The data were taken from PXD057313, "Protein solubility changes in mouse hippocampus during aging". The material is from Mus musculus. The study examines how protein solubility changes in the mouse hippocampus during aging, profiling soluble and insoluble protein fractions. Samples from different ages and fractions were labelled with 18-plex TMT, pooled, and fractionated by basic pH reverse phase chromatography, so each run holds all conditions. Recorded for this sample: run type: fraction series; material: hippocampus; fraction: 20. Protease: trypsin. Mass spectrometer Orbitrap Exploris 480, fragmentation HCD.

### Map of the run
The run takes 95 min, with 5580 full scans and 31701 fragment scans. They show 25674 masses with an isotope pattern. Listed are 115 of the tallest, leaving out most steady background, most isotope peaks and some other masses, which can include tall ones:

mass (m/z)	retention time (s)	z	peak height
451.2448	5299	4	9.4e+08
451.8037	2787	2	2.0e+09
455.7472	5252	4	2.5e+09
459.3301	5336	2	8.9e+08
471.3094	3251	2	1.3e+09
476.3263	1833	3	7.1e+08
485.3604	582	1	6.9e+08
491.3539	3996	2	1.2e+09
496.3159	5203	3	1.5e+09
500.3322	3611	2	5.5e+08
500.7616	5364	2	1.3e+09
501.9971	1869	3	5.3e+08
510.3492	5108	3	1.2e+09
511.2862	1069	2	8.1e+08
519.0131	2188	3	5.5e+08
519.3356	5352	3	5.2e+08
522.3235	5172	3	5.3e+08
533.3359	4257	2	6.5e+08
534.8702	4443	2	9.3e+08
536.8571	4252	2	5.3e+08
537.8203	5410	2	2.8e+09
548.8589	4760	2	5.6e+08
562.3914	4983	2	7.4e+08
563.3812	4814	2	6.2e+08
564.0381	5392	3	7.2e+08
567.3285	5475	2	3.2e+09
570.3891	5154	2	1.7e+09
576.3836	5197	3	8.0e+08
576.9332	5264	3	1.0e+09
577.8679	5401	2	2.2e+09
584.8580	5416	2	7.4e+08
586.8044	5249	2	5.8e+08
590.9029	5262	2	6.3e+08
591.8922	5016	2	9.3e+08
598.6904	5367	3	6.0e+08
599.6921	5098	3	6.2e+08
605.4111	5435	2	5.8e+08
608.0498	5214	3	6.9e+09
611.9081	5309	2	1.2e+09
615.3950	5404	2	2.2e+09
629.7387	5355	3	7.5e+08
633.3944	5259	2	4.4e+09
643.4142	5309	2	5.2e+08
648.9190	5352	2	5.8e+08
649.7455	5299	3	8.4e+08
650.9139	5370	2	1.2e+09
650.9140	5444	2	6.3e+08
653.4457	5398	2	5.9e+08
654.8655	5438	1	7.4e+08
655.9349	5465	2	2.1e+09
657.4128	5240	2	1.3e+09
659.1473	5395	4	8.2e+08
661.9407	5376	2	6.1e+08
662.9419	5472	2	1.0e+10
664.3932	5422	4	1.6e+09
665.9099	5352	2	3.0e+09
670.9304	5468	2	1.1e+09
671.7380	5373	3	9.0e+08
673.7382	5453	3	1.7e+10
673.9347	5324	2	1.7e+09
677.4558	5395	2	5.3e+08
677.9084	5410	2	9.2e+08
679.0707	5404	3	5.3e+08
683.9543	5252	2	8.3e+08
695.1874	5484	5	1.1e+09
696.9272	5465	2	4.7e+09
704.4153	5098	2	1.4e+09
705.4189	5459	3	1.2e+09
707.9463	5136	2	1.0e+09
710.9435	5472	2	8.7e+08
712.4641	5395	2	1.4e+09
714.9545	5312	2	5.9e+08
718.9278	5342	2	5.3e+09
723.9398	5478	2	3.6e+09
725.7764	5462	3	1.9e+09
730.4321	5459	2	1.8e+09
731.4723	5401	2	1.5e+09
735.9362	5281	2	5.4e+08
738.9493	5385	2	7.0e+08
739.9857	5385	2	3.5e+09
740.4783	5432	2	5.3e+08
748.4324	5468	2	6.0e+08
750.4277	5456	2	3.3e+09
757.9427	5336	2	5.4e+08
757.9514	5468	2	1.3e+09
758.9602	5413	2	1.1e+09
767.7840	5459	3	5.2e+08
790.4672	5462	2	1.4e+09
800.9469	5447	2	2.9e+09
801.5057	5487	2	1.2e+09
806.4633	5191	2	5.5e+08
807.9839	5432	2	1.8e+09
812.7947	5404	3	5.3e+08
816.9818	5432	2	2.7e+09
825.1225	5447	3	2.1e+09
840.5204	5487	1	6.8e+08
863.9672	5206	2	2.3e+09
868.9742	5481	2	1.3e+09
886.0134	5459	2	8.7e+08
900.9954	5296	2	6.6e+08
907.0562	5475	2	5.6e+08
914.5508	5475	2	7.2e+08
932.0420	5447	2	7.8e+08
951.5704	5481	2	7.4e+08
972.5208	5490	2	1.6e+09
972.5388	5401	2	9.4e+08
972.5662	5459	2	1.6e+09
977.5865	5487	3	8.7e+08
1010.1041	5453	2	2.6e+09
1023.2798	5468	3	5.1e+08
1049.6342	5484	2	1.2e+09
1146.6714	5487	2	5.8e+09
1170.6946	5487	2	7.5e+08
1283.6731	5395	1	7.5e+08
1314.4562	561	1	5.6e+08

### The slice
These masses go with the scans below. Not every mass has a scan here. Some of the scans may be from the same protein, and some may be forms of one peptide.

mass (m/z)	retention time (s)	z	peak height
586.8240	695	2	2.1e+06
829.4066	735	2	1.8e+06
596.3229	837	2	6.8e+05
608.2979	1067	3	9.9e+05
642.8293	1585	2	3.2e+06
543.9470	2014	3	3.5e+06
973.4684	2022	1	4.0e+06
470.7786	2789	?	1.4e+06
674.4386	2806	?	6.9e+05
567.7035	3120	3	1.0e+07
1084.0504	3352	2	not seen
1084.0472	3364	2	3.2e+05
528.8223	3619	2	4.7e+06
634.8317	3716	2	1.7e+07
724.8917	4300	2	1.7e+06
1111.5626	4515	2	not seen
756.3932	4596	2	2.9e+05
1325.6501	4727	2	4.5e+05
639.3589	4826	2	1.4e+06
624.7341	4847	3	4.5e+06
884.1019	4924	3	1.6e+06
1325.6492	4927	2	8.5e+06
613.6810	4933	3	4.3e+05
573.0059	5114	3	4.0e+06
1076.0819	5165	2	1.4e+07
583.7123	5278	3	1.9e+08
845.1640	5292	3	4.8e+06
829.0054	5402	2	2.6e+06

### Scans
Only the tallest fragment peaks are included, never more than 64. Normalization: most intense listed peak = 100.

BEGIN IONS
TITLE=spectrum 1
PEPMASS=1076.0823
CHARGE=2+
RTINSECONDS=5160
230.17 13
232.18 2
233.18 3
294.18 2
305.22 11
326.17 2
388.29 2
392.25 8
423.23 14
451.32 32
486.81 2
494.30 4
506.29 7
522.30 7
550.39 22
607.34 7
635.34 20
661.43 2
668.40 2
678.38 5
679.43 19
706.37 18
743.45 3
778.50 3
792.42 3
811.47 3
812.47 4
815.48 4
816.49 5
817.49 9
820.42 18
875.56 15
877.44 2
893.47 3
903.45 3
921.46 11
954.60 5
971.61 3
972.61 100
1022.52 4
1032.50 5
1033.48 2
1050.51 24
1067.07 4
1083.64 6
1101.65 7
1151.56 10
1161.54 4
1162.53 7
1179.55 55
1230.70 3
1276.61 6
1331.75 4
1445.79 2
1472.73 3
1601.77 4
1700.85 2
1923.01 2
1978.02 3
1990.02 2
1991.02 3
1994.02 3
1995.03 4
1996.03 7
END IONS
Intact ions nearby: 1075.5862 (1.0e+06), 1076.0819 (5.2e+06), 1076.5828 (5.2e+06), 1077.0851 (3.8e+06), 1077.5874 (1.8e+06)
Shortlist:
1. (+304.21)-SNEANTEEPPVEVK(+304.21) 0.99
Source protein: Triacylglycerol hydrolase DDHD2 (Ddhd2, Q80Y98)
Ions assigned:
- y1, 451.32
- y2, 550.39
- y3, 679.43
- y4, 778.50
- y5, 875.56
- y6, 972.61
- y7, 1101.65
- y8, 1230.70
- y9, 1331.75
- y10, 1445.79
- b1, 392.25
- b2, 506.29
- b3, 635.34
- b4, 706.37
- b5, 820.42
- b6, 921.46
- b7, 1050.51
- b8, 1179.55
- b9, 1276.61
- b11, 1472.73
- b12, 1601.77
- b13, 1700.85
- y3-H2O, 661.43
- y6-H2O, 954.60
- y7-H2O, 1083.64
- b6-H2O, 903.45
- b7-H2O, 1032.50
- b7-NH3, 1033.48
- b8-H2O, 1161.54
- b8-NH3, 1162.53
- a3, 607.34
- a4, 678.38
- a5, 792.42
- a6, 893.47
- a7, 1022.52
- a8, 1151.56
- p-H2O++, 1067.07
- PPV internal, 294.18
- PVE internal, 326.17
- EPPV internal, 423.23
- PPVEV internal, 522.30
- intact tag, 305.22

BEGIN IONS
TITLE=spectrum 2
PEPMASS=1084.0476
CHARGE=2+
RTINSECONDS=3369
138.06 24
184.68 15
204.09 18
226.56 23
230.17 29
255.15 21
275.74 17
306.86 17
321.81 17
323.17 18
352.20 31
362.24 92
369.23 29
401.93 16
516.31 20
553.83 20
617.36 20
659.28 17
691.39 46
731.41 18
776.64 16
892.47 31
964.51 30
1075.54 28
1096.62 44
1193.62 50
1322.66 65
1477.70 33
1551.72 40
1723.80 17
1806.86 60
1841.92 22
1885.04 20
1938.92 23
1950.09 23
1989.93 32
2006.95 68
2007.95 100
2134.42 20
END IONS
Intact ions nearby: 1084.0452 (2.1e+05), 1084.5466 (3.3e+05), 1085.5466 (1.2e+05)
Shortlist:
1. (+304.21)-GPGTGGDEASAAGGSPPQPPR 0.90
Source protein: Insulin receptor substrate 2 (Irs2, P81122)
Ions assigned:
- y3, 369.23
- y6, 691.39
- y9, 892.47
- b1, 362.24
- b3, 516.31
- b4, 617.36
- b6, 731.41
- y2-NH3, 255.15
- y3-NH3, 352.20
- PPQ internal, 323.17

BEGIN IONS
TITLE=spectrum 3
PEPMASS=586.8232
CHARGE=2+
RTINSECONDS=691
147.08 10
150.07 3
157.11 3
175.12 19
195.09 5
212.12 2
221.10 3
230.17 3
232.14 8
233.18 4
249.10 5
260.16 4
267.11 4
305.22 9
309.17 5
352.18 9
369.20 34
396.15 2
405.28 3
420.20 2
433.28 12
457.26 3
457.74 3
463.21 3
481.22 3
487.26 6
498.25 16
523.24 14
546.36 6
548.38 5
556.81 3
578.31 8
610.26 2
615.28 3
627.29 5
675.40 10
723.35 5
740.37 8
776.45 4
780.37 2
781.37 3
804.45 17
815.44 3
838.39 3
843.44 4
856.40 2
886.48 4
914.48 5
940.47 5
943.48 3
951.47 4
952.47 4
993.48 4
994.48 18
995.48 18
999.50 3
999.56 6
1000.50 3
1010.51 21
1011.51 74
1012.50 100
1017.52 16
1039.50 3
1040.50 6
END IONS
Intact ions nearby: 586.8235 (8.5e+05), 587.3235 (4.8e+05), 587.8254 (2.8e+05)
Shortlist:
1. (+304.21)-QIEEHGR 0.99
Source protein: G protein-regulated inducer of neurite outgrowth 1 (Gprin1, Q3UNH4)
Ions assigned:
- y1, 175.12
- y2, 232.14
- y3, 369.20
- y4, 498.25
- y5, 627.29
- y6, 740.37
- b1, 433.28
- b2, 546.36
- b3, 675.40
- b4, 804.45
- y1-H2O, 157.11
- y3-NH3, 352.18
- y4-NH3, 481.22
- y5-NH3, 610.26
- y6-NH3, 723.35
- a1, 405.28
- a4, 776.45
- p-NH3++, 578.31
- EEH internal, 396.15
- intact tag, 305.22

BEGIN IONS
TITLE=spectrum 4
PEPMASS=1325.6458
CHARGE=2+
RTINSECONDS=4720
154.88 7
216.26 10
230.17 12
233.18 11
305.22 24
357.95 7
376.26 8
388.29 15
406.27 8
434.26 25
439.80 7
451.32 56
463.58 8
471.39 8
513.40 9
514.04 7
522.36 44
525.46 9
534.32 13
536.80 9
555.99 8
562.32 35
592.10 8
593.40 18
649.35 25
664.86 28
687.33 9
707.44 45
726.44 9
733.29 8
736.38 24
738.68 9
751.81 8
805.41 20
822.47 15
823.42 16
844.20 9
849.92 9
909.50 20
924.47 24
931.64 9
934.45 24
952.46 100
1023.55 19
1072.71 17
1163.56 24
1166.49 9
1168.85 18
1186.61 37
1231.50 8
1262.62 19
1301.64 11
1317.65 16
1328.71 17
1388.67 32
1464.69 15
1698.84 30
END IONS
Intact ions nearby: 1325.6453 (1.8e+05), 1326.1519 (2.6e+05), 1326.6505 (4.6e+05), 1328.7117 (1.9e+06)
Shortlist:
1. (+304.21)-EGASSSEPNVSDYNSDNAAK(+304.21) 0.99
Source protein: Diacylglycerol kinase gamma (Dgkg, Q91WG7)
Ions assigned:
- y1, 451.32
- y2, 522.36
- y3, 593.40
- y4, 707.44
- y5, 822.47
- y6, 909.50
- y7, 1023.55
- y8, 1186.61
- y9, 1301.64
- y10, 1388.67
- y13, 1698.84
- y13++, 849.92
- b1, 434.26
- b3, 562.32
- b4, 649.35
- b5, 736.38
- b6, 823.42
- b7, 952.46
- b9, 1163.56
- b10, 1262.62
- b12, 1464.69
- b6-H2O, 805.41
- b7-H2O, 934.45
- a1, 406.27
- a3, 534.32
- a7, 924.47
- intact tag, 305.22

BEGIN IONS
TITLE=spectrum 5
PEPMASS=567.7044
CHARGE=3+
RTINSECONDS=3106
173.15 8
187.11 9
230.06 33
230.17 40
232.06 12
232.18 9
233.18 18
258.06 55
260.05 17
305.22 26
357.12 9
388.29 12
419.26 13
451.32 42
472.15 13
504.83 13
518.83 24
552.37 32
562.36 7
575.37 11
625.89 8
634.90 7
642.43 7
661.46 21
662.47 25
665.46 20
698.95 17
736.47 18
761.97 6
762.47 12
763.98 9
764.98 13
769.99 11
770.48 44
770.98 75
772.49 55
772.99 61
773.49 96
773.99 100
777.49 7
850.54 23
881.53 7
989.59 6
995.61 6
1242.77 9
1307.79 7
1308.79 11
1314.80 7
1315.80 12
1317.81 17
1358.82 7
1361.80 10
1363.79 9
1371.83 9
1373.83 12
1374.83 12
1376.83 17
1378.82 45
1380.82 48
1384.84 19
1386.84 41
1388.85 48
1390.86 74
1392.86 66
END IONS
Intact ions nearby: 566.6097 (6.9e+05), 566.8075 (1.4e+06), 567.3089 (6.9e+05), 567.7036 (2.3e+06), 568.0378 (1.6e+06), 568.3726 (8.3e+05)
Shortlist:
1. (+304.21)-NK(+304.21)GQLTK(+304.21) 0.90
Source protein: Septin-7 (Septin7, O55131)
Ions assigned:
- y1, 451.32
- y2, 552.37
- y3, 665.46
- y5, 850.54
- b1, 419.26
- b4++, 518.83
- b5++, 575.37
- b6++, 625.89
- intact tag, 305.22

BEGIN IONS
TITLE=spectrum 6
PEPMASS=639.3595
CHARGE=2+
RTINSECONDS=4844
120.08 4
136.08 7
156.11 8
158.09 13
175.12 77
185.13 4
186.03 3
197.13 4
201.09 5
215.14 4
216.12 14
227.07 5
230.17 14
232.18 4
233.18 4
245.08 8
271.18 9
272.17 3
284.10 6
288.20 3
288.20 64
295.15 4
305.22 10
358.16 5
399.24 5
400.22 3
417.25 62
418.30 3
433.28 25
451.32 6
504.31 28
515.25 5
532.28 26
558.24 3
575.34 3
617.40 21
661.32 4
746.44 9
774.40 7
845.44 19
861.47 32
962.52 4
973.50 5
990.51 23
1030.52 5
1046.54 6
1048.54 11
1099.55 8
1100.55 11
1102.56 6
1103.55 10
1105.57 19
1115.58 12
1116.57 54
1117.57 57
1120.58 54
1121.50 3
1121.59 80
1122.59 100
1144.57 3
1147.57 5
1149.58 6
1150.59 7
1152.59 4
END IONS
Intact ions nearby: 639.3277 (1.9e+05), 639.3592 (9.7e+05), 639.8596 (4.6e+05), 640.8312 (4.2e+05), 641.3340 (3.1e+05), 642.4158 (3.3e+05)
Shortlist:
1. (+304.21)-QAIEDELR 0.99
Source protein: E3 ubiquitin-protein ligase BRE1A (Rnf20, Q5DTM8)
Ions assigned:
- y1, 175.12
- y2, 288.20
- y3, 417.25
- y4, 532.28
- y5, 661.32
- y6, 774.40
- y7, 845.44
- b1, 433.28
- b2, 504.31
- b3, 617.40
- b4, 746.44
- b5, 861.47
- b6, 990.51
- y1-NH3, 158.09
- y2-NH3, 271.18
- y3-H2O, 399.24
- y3-NH3, 400.22
- y4-NH3, 515.25
- a6, 962.52
- AI internal, 185.13
- ED-H2O internal, 227.07
- ED internal, 245.08
- IED internal, 358.16
- intact tag, 305.22

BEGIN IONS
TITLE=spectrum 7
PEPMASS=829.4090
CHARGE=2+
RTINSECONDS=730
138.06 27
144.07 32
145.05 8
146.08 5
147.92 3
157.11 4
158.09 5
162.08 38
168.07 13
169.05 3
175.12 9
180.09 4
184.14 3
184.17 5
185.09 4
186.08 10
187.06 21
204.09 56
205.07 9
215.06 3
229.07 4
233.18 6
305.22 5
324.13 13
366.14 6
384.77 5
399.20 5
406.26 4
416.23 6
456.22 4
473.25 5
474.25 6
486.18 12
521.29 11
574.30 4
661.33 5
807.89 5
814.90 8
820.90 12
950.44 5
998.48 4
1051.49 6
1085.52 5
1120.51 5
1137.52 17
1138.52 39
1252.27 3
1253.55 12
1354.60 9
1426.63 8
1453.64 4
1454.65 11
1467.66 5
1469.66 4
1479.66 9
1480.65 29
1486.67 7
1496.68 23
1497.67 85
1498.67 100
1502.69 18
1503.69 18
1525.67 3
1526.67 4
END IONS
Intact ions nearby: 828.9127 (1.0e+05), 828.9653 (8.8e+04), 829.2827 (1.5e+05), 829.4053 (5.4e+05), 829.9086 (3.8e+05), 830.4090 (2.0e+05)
Shortlist:
1. (+304.21)-TDSTSSNSTGPSGR 0.90
Source protein: G protein-regulated inducer of neurite outgrowth 1 (Gprin1, Q3UNH4)
Ions assigned:
- y1, 175.12
- y4, 416.23
- y5, 473.25
- y6, 574.30
- y7, 661.33
- y12, 1137.52
- b1, 406.26
- b2, 521.29
- y1-H2O, 157.11
- y1-NH3, 158.09
- y4-NH3, 399.20
- y5-NH3, 456.22
- intact tag, 305.22

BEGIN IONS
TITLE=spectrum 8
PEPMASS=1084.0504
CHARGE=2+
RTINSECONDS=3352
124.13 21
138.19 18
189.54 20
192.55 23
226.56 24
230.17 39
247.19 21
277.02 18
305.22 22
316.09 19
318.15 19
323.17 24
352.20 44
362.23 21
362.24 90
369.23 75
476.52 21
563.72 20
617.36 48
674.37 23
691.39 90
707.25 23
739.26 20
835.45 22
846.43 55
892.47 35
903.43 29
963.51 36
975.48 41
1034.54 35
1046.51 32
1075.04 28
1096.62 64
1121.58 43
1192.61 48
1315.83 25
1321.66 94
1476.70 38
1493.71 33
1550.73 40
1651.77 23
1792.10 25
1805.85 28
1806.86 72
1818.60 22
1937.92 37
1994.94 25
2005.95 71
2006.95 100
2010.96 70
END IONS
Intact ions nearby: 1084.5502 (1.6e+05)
The same precursor as scan 2 and at about the same time. The peaks in common include scan 2's b1, b4, y3, y6 and y9.
Shortlist:
1. (+304.21)-GPGTGGDEASAAGGSPPQPPR 0.99
Source protein: Insulin receptor substrate 2 (Irs2, P81122)
Ions assigned:
- y3, 369.23
- y6, 691.39
- y8, 835.45
- y9, 892.47
- y10, 963.51
- y11, 1034.54
- y12, 1121.58
- y13, 1192.61
- y14, 1321.66
- y16, 1493.71
- y17, 1550.73
- y18, 1651.77
- y20, 1805.85
- y20++, 903.43
- b1, 362.24
- b4, 617.36
- b7, 846.43
- b8, 975.48
- b9, 1046.51
- b15, 1476.70
- y3-NH3, 352.20
- y6-NH3, 674.37
- p-H2O++, 1075.04
- PPQ internal, 323.17
- intact tag, 305.22

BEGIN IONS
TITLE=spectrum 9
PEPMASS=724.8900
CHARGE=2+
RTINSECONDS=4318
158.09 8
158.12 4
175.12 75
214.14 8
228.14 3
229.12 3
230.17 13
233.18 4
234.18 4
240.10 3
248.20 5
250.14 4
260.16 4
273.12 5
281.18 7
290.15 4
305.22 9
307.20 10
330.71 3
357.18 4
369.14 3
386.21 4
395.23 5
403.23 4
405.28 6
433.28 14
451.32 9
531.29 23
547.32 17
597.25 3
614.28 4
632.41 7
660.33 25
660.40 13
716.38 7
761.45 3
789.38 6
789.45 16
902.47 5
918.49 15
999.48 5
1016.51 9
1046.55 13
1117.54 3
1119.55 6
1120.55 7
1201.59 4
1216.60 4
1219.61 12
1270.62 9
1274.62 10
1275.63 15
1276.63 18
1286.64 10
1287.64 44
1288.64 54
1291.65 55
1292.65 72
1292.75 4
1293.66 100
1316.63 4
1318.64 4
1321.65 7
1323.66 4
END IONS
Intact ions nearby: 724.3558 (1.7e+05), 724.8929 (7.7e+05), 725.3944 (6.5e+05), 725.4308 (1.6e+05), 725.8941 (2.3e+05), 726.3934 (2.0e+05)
Shortlist:
1. (+304.21)-QNLEEQLDR 0.99
Source protein: Protein LZIC (Lzic, Q8K3C3)
Ions assigned:
- y1, 175.12
- y2, 290.15
- y3, 403.23
- y4, 531.29
- y5, 660.33
- y6, 789.38
- y7, 902.47
- y8, 1016.51
- b1, 433.28
- b2, 547.32
- b3, 660.40
- b4, 789.45
- b5, 918.49
- b6, 1046.55
- y1-NH3, 158.09
- y2-NH3, 273.12
- y3-NH3, 386.21
- y8-NH3, 999.48
- a1, 405.28
- a3, 632.41
- a4, 761.45
- p-NH3++, 716.38
- NLE internal, 357.18
- intact tag, 305.22

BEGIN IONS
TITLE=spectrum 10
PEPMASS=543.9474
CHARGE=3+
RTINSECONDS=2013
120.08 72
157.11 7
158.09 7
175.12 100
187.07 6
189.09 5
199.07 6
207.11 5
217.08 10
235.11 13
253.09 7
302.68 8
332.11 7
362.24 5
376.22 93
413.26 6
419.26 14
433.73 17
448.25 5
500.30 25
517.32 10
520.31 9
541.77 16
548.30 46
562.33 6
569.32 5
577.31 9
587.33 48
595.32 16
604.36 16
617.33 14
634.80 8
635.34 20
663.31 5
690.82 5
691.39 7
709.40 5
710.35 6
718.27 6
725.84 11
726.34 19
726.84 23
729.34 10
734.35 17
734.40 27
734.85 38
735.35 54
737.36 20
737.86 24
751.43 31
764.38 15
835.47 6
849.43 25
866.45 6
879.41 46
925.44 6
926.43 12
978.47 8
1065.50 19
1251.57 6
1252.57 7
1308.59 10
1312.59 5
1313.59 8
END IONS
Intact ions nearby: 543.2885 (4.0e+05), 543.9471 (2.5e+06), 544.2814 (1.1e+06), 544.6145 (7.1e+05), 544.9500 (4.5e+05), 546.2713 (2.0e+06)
Shortlist:
1. (+304.21)-GGESEDFSSVRR 0.99
Source protein: Acyl-CoA-binding domain-containing protein 5 (Acbd5, Q5XG73)
Ions assigned:
- y1, 175.12
- y4, 517.32
- y5, 604.36
- y5++, 302.68
- y6, 751.43
- y6++, 376.22
- y7, 866.45
- y7++, 433.73
- y9++, 541.77
- y11++, 634.80
- b1, 362.24
- b2, 419.26
- b3, 548.30
- b4, 635.34
- b5, 764.38
- b6, 879.41
- y1-H2O, 157.11
- y1-NH3, 158.09
- y3-NH3, 413.26
- y4-NH3, 500.30
- y5-NH3, 587.33
- y6-NH3, 734.40
- y7-NH3, 849.43
- y8-NH3, 978.47
- y9-NH3, 1065.50
- y11-NH3, 1251.57
- b4-H2O, 617.33
- a3, 520.31
- GE internal, 187.07
- ES-CO internal, 189.09
- ES-H2O internal, 199.07
- FS-CO internal, 207.11
- ES internal, 217.08
- FS internal, 235.11
- SED internal, 332.11
- Imm-F, 120.08
- y11-NH3 iso1, 1252.57

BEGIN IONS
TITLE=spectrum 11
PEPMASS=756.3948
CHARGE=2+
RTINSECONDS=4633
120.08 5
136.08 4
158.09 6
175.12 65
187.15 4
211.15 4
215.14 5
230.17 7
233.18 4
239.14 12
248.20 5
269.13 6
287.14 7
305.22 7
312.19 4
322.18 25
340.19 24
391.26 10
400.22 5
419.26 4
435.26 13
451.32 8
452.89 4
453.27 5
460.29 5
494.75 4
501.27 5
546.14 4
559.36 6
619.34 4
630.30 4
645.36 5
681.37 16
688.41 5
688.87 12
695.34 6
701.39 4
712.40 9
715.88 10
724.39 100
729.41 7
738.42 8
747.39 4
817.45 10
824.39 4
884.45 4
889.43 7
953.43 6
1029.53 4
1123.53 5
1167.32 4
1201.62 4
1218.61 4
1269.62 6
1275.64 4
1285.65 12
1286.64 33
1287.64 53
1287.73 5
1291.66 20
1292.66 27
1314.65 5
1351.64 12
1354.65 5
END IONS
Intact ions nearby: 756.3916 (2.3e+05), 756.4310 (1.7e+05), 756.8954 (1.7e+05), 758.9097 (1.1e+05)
Shortlist:
1. (+304.21)-NM(+15.99)EEEVAITR 0.99
Source protein: 2-oxoglutarate dehydrogenase complex component E1 (Ogdh, Q60597)
Ions assigned:
- y1, 175.12
- y4, 460.29
- y5, 559.36
- y6, 688.41
- y7, 817.45
- b1, 419.26
- b3, 695.34
- b4, 824.39
- b5, 953.43
- b7, 1123.53
- y1-NH3, 158.09
- y7-H2O++, 400.22
- y9-CH4SO, 1029.53
- b5-CH4SO, 889.43
- b8-H2O, 1218.61
- a1, 391.26
- p-CH4SO++, 724.39
- p-H2O++, 747.39
- intact tag, 305.22

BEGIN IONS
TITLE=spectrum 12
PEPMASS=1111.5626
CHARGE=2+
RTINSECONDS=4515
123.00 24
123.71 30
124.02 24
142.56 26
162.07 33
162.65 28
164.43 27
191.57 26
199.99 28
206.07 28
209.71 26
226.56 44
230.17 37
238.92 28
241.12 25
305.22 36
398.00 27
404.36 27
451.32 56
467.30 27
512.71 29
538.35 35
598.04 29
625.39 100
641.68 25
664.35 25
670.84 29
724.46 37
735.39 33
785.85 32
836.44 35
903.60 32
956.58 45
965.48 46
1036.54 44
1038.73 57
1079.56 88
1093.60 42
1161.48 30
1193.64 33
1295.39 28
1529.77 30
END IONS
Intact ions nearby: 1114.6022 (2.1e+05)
Shortlist:
1. (+304.21)-TEEATEGM(+15.99)EEAVSSK(+304.21) 0.99
Source protein: Nucleolar RNA helicase 2 (Ddx21, Q9JIK5)
Ions assigned:
- y1, 451.32
- y2, 538.35
- y3, 625.39
- y4, 724.46
- b3, 664.35
- b4, 735.39
- b5, 836.44
- b6, 965.48
- y9-CH4SO, 1193.64
- p-CH4SO++, 1079.56
- intact tag, 305.22

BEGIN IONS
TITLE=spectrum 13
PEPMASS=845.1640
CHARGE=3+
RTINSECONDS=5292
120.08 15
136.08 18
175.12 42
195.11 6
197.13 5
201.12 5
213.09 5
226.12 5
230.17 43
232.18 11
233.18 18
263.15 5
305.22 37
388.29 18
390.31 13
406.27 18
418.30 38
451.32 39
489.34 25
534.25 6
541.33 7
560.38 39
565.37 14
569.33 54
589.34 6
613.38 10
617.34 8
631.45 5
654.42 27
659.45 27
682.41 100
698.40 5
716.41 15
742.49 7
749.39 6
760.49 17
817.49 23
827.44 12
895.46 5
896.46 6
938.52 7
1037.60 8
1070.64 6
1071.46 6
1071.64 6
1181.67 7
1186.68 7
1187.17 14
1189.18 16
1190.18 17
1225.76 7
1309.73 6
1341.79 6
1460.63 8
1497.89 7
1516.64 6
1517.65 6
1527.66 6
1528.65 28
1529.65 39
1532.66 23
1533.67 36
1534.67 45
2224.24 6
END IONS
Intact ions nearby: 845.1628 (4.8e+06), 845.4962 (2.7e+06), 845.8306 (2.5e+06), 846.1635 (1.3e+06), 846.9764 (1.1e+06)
Shortlist:
1. (+304.21)-LAAVTYNGVDNNK(+304.21)NK(+304.21) 0.99
Source protein: Septin-7 (Septin7, O55131)
Ions assigned:
- y1, 451.32
- y2, 565.37
- y5, 1225.76
- y5++, 613.38
- b1, 418.30
- b2, 489.34
- b3, 560.38
- b4, 659.45
- b5, 760.49
- b7, 1037.60
- b5-H2O, 742.49
- a1, 390.31
- a4, 631.45
- Imm-Y, 136.08
- intact tag, 305.22

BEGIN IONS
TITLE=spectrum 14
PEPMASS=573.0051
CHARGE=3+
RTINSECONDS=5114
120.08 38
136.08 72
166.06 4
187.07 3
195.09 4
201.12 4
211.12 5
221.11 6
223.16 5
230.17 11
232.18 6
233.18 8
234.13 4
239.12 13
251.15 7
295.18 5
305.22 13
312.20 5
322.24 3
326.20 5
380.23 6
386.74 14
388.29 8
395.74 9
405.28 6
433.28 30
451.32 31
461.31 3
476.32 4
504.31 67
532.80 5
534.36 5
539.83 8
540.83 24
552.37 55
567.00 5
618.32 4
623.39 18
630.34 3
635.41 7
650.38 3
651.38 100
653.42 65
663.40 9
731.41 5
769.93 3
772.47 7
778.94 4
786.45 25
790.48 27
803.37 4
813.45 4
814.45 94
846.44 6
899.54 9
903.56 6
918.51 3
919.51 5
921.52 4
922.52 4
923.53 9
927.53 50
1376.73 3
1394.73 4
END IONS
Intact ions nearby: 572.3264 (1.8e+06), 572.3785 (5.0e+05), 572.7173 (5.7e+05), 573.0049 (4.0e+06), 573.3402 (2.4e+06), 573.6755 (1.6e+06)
Shortlist:
1. (+304.21)-QAFYLHTTK(+304.21) 0.99
Source protein: Metastasis-associated protein MTA1 (Mta1, Q8K4B0)
Ions assigned:
- y1, 451.32
- y2, 552.37
- y3, 653.42
- y4, 790.48
- y4++, 395.74
- y5, 903.56
- b1, 433.28
- b2, 504.31
- b3, 651.38
- b4, 814.45
- b5, 927.53
- b6++, 532.80
- y2-H2O, 534.36
- y3-H2O, 635.41
- y4-H2O, 772.47
- y4-H2O++, 386.74
- a1, 405.28
- a2, 476.32
- a3, 623.39
- a4, 786.45
- a5, 899.54
- p-H2O+++, 567.00
- HT-CO internal, 211.12
- HT-H2O internal, 221.11
- LH-CO internal, 223.16
- HT internal, 239.12
- LH internal, 251.15
- Imm-F, 120.08
- Imm-Y, 136.08
- intact tag, 305.22

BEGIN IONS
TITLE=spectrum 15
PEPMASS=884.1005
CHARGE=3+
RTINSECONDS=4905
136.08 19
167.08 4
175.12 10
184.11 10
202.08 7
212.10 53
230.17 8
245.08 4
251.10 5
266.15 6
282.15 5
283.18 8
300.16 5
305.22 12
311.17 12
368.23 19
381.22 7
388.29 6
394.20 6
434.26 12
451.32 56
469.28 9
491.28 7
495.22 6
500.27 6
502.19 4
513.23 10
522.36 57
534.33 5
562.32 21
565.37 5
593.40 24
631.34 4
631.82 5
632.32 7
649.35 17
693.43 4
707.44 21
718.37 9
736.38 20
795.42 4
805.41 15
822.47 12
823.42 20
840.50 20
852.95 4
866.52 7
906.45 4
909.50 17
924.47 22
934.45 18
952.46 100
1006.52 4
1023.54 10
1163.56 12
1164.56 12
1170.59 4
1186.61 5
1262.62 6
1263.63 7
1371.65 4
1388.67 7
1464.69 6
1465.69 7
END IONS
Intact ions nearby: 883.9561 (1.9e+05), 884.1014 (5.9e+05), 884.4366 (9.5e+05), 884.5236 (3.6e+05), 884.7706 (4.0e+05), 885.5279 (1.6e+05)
Same neutral mass as scan 4, at another charge, but 3 min later. Shared peaks include that scan's y2, y3, y4, y5, y6, y7, y8 and y10.
Shortlist:
1. (+304.21)-EGASSSEPNVSDYNSDNAAK(+304.21) 0.99
Source protein: Diacylglycerol kinase gamma (Dgkg, Q91WG7)
Ions assigned:
- y1, 451.32
- y2, 522.36
- y3, 593.40
- y4, 707.44
- y5, 822.47
- y6, 909.50
- y7, 1023.54
- y8, 1186.61
- y10, 1388.67
- b1, 434.26
- b2, 491.28
- b3, 562.32
- b4, 649.35
- b5, 736.38
- b6, 823.42
- b7, 952.46
- b9, 1163.56
- b10, 1262.62
- b12, 1464.69
- y7-NH3, 1006.52
- y10-NH3, 1371.65
- b4-H2O, 631.34
- b5-H2O, 718.37
- b6-H2O, 805.41
- b7-H2O, 934.45
- a3, 534.33
- a6, 795.42
- a7, 924.47
- PN-CO internal, 184.11
- NS internal, 202.08
- PN internal, 212.10
- PNV internal, 311.17
- PNVSD internal, 513.23
- Imm-Y, 136.08
- intact tag, 305.22
- b9 iso1, 1164.56
- b10 iso1, 1263.63
- b12 iso1, 1465.69

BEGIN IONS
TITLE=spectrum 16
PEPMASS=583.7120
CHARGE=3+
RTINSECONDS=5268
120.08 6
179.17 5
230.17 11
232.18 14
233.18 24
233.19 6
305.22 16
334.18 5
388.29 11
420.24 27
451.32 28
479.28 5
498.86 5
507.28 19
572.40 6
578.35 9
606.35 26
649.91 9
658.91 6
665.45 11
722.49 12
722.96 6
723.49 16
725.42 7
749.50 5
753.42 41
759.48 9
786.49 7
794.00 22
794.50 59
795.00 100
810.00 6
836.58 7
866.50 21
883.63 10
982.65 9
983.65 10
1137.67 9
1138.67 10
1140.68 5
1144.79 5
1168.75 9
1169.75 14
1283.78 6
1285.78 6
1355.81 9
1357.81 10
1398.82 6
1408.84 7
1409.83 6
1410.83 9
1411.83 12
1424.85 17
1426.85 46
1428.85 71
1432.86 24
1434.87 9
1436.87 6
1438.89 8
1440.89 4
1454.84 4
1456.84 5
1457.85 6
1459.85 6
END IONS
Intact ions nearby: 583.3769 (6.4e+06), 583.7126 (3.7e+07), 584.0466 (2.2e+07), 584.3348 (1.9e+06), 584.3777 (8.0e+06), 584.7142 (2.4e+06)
Shortlist:
1. (+304.21)-DSVFIK(+304.21)K(+304.21) 0.99
Source protein: SRC kinase signaling inhibitor 1 (Srcin1, Q9QWI6)
Ions assigned:
- y1, 451.32
- y2, 883.63
- y3++, 498.86
- y4++, 572.40
- y6++, 665.45
- b1, 420.24
- b2, 507.28
- b3, 606.35
- b4, 753.42
- b5, 866.50
- b6++, 649.91
- a2, 479.28
- a3, 578.35
- a4, 725.42
- SVF internal, 334.18
- Imm-F, 120.08
- intact tag, 305.22

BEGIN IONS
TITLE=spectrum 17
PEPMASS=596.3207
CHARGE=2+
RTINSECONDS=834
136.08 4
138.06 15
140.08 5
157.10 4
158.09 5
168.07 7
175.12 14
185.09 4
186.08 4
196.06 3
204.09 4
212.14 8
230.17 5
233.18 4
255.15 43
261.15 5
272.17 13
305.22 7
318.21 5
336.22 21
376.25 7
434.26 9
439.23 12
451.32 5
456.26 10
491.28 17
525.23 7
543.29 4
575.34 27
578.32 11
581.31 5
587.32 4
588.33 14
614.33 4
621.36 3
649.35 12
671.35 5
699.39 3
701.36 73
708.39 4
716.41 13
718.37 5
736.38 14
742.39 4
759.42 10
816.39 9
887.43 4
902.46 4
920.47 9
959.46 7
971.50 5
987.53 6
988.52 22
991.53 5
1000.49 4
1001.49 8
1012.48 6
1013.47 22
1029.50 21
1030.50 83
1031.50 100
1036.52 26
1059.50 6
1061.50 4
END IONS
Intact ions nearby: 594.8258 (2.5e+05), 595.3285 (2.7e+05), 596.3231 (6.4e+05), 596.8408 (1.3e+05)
Shortlist:
1. (+304.21)-ADSASPSPR 0.99
Source protein: G protein-regulated inducer of neurite outgrowth 1 (Gprin1, Q3UNH4)
Ions assigned:
- y1, 175.12
- y2, 272.17
- y4, 456.26
- y5, 543.29
- y6, 614.33
- y7, 701.36
- y8, 816.39
- b1, 376.25
- b2, 491.28
- b3, 578.32
- b4, 649.35
- b5, 736.38
- b7, 920.47
- y1-NH3, 158.09
- y2-NH3, 255.15
- y4-NH3, 439.23
- b5-H2O, 718.37
- b7-H2O, 902.46
- a4, 621.36
- a5, 708.39
- p-H2O++, 587.32
- intact tag, 305.22

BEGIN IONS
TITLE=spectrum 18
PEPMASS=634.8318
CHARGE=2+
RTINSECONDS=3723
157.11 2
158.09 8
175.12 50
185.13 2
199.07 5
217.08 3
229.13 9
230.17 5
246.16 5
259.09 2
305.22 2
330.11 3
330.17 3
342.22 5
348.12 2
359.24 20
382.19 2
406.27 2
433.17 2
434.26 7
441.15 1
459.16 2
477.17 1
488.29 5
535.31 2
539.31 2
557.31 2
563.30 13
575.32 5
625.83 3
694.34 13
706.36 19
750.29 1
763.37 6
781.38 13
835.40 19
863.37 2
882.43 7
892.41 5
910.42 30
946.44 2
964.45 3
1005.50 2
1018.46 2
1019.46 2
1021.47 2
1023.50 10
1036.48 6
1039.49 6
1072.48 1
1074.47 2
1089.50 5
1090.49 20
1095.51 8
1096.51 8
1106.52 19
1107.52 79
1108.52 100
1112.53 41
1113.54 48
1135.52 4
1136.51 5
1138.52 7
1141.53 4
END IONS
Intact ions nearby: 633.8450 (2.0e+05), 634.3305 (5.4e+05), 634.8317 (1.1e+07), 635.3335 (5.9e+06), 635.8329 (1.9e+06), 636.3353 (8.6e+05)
Shortlist:
1. (+304.21)-EEMSELAR 0.99
Source protein: Unconventional myosin-XVIIIa (Myo18a, Q9JMH9)
Ions assigned:
- y1, 175.12
- y2, 246.16
- y3, 359.24
- y4, 488.29
- y5, 575.32
- y6, 706.36
- y7, 835.40
- b1, 434.26
- b2, 563.30
- b3, 694.34
- b4, 781.38
- b5, 910.42
- b6, 1023.50
- y1-H2O, 157.11
- y1-NH3, 158.09
- y2-NH3, 229.13
- y3-NH3, 342.22
- y5-H2O, 557.31
- b4-H2O, 763.37
- b5-H2O, 892.41
- b6-H2O, 1005.50
- a1, 406.27
- a2, 535.31
- a5, 882.43
- p-H2O++, 625.83
- EMS-H2O internal, 330.11
- SEL internal, 330.17
- EMS internal, 348.12
- EMSE internal, 477.17
- intact tag, 305.22

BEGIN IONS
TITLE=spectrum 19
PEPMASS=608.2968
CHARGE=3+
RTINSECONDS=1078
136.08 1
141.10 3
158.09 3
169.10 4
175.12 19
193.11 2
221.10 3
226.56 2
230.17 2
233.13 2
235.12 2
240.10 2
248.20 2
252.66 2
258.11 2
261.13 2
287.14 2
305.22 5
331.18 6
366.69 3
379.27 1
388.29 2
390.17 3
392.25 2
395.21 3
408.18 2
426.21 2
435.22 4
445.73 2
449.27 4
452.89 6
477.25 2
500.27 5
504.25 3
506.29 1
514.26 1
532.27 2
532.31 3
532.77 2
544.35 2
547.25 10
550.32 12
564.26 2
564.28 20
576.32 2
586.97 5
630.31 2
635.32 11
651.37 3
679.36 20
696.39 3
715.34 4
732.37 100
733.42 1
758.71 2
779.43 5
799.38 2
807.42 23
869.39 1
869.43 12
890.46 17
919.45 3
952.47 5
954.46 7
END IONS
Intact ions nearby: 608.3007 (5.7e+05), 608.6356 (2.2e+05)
Shortlist:
1. (+304.21)-SGTEQM(+15.99)HPAPYER 0.99
Source protein: RalBP1-associated Eps domain-containing protein 2 (Reps2, Q80XA6)
Ions assigned:
- y1, 175.12
- y4, 564.28
- y5, 635.32
- y6, 732.37
- y6++, 366.69
- y7, 869.43
- y7++, 435.22
- b1, 392.25
- b2, 449.27
- b3, 550.32
- b4, 679.36
- b5, 807.42
- b6, 954.46
- b9++, 630.31
- y1-NH3, 158.09
- y2-NH3, 287.14
- y4-NH3, 547.25
- y6-NH3, 715.34
- y7-H2O++, 426.21
- y8-CH4SO, 952.47
- y9-NH3++, 564.26
- b3-H2O, 532.31
- b6-CH4SO, 890.46
- a4, 651.37
- a5, 779.43
- p-CH4SO+++, 586.97
- PA-CO internal, 141.10
- PA internal, 169.10
- PY-CO internal, 233.13
- HP internal, 235.12
- EQ-H2O internal, 240.10
- EQ internal, 258.11
- PY internal, 261.13
- PYE internal, 390.17
- Imm-Y, 136.08
- intact tag, 305.22

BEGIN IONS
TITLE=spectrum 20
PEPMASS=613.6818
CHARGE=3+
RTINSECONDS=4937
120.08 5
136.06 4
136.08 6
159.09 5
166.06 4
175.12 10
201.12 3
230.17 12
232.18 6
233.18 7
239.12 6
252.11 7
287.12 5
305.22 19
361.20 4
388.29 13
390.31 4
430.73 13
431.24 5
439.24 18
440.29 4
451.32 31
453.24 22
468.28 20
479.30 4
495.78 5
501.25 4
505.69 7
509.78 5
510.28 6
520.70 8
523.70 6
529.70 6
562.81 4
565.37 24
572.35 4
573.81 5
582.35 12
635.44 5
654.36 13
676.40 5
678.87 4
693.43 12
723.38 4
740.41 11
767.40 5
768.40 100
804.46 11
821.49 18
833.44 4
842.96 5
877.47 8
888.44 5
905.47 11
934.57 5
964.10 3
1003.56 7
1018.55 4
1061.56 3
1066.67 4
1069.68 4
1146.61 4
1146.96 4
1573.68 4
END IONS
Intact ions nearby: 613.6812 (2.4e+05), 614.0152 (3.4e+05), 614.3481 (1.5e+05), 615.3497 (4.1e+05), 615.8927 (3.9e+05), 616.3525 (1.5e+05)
Shortlist:
1. (+304.21)-YWNHLQQNK(+304.21) 0.99
Source protein: Beta-1,3-galactosyltransferase 2 (B3galt2, O54905)
Ions assigned:
- y1, 451.32
- y2, 565.37
- y3, 693.43
- y4, 821.49
- y5, 934.57
- b1, 468.28
- b2, 654.36
- b3, 768.40
- b4, 905.47
- b4++, 453.24
- b5, 1018.55
- b5++, 509.78
- b6, 1146.61
- b6++, 573.81
- y3-NH3, 676.40
- y4-NH3, 804.46
- b4-NH3, 888.44
- a1, 440.29
- a3, 740.41
- a4, 877.47
- NH internal, 252.11
- Imm-Y, 136.08
- Imm-W, 159.09
- intact tag, 305.22
- b5++ iso1, 510.28

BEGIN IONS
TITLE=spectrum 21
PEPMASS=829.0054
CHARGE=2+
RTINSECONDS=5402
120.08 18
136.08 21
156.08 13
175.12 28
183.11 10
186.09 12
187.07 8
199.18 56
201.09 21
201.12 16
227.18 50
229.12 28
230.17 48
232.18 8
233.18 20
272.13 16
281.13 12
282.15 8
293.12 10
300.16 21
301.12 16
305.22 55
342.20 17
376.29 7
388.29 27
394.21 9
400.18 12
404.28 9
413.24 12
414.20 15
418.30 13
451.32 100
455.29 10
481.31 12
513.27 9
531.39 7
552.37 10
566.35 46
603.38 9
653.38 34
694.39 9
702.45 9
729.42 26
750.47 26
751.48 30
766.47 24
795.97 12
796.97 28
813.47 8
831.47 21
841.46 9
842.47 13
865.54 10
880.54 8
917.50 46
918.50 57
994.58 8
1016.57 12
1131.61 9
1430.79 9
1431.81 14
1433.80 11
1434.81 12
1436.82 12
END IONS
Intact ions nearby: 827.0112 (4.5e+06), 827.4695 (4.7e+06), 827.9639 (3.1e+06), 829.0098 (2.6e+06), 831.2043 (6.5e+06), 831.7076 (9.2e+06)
Shortlist:
1. (+304.21)-LIMDLLSDK(+304.21) with an M+1 precursor 0.90
Ions assigned:
- y1, 451.32
- y2, 566.35
- y3, 653.38
- y4, 766.47
- y6, 994.58
- b1, 418.30
- b2, 531.39
- intact tag, 305.22

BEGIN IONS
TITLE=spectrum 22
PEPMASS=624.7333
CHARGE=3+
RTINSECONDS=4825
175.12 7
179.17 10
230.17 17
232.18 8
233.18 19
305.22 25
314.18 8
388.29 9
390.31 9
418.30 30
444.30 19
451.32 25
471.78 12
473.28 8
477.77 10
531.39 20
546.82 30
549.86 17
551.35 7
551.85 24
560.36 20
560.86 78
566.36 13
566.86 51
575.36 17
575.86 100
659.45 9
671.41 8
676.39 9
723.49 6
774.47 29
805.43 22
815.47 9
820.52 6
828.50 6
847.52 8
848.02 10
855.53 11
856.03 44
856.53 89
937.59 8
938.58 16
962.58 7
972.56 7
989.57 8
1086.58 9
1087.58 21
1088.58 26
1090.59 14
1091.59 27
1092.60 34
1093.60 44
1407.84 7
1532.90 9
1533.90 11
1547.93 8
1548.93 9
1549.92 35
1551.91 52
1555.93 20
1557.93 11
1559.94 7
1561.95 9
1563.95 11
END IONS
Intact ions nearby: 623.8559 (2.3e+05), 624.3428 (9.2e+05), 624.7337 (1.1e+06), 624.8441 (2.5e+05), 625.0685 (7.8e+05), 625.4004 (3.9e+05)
Shortlist:
1. (+304.21)-LLQDSQK(+304.21)K(+304.21) 0.90
Source protein: Unconventional myosin-XVIIIa (Myo18a, Q9JMH9)
Ions assigned:
- y1, 451.32
- y4++, 549.86
- y6++, 671.41
- b1, 418.30
- b2, 531.39
- b3, 659.45
- b4, 774.47
- b6, 989.57
- a1, 390.31
- intact tag, 305.22

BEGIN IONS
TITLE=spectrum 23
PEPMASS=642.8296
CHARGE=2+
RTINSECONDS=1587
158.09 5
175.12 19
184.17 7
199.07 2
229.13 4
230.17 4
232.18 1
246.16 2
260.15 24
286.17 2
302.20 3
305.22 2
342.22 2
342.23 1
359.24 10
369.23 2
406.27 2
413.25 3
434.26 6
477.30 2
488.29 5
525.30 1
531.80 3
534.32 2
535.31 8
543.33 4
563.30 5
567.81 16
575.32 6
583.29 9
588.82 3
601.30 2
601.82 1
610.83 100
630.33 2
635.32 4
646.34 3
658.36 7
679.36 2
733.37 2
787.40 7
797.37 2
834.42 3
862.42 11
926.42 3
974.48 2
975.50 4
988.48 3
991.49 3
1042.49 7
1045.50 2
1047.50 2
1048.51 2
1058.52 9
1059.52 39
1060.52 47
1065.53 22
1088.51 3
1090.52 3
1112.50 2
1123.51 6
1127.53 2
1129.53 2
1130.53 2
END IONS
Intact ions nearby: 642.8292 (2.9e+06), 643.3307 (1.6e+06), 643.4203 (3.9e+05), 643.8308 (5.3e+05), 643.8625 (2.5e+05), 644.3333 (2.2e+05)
Relative to scan 18, this peptide measures about 16.00 Da heavier. The peaks in common include that scan's b1, b2, y1, y2, y3, y4 and y5. Moved by the same mass: scan 18's b4 to 797.37, b5 to 926.42.
Shortlist:
1. (+304.21)-EEM(+15.99)SELAR 0.99
Source protein: Unconventional myosin-XVIIIa (Myo18a, Q9JMH9)
Ions assigned:
- y1, 175.12
- y2, 246.16
- y3, 359.24
- y4, 488.29
- y5, 575.32
- b1, 434.26
- b2, 563.30
- b4, 797.37
- b5, 926.42
- y1-NH3, 158.09
- y2-NH3, 229.13
- y3-NH3, 342.22
- y6-CH4SO, 658.36
- y7-CH4SO, 787.40
- b3-CH4SO, 646.34
- b4-CH4SO, 733.37
- b5-CH4SO, 862.42
- b6-CH4SO, 975.50
- a1, 406.27
- a2, 535.31
- p-CH4SO++, 610.83
- intact tag, 305.22

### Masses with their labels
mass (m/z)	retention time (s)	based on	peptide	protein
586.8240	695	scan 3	(+304.21)-QIEEHGR	Gprin1
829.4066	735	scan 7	(+304.21)-TDSTSSNSTGPSGR	Gprin1
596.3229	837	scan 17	(+304.21)-ADSASPSPR	Gprin1
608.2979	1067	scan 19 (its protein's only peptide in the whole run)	(+304.21)-SGTEQM(+15.99)HPAPYER	Reps2 (rests on one peptide)
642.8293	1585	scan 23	(+304.21)-EEM(+15.99)SELAR	Myo18a
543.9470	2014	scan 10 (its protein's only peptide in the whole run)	(+304.21)-GGESEDFSSVRR	Acbd5 (rests on one peptide)
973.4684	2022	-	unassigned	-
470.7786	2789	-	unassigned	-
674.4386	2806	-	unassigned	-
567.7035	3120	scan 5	(+304.21)-NK(+304.21)GQLTK(+304.21)	Septin7
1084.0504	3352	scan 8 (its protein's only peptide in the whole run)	(+304.21)-GPGTGGDEASAAGGSPPQPPR	Irs2 (rests on one peptide)
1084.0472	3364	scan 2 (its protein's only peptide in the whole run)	(+304.21)-GPGTGGDEASAAGGSPPQPPR	Irs2 (rests on one peptide)
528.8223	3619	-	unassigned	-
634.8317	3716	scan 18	(+304.21)-EEMSELAR	Myo18a
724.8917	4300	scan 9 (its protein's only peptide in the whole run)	(+304.21)-QNLEEQLDR	Lzic (rests on one peptide)
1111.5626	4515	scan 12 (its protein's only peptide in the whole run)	(+304.21)-TEEATEGM(+15.99)EEAVSSK(+304.21)	Ddx21 (rests on one peptide)
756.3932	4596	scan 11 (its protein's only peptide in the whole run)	(+304.21)-NM(+15.99)EEEVAITR	Ogdh (rests on one peptide)
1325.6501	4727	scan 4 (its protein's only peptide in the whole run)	(+304.21)-EGASSSEPNVSDYNSDNAAK(+304.21)	Dgkg (rests on one peptide)
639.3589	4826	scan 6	(+304.21)-QAIEDELR	Rnf20
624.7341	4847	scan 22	(+304.21)-LLQDSQK(+304.21)K(+304.21)	Myo18a
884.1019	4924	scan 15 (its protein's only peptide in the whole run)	(+304.21)-EGASSSEPNVSDYNSDNAAK(+304.21)	Dgkg (rests on one peptide)
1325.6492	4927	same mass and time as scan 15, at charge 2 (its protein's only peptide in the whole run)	(+304.21)-EGASSSEPNVSDYNSDNAAK(+304.21)	Dgkg (rests on one peptide)
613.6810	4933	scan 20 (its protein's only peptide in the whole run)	(+304.21)-YWNHLQQNK(+304.21)	B3galt2 (rests on one peptide)
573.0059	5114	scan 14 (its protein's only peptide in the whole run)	(+304.21)-QAFYLHTTK(+304.21)	Mta1 (rests on one peptide)
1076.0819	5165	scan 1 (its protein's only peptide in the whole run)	(+304.21)-SNEANTEEPPVEVK(+304.21)	Ddhd2 (rests on one peptide)
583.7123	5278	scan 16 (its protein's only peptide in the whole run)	(+304.21)-DSVFIK(+304.21)K(+304.21)	Srcin1 (rests on one peptide)
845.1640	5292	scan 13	(+304.21)-LAAVTYNGVDNNK(+304.21)NK(+304.21)	Septin7
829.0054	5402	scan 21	(+304.21)-LIMDLLSDK(+304.21) with an M+1 precursor	-

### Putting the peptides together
- Scans 3, 7 and 17: 3 peptides of G protein-regulated inducer of neurite outgrowth 1 (Gprin1, Q3UNH4). These scans cover residues 343-356, 616-624 and 867-873 of its 932 residues.
- Scans 5 and 13: 2 peptides of Septin-7 (Septin7, O55131). These scans cover residues 313-332 of its 436 residues.
- Scans 18, 22 and 23: 2 peptides of Unconventional myosin-XVIIIa (Myo18a, Q9JMH9). These scans cover residues 957-964 and 1881-1888 of its 2050 residues.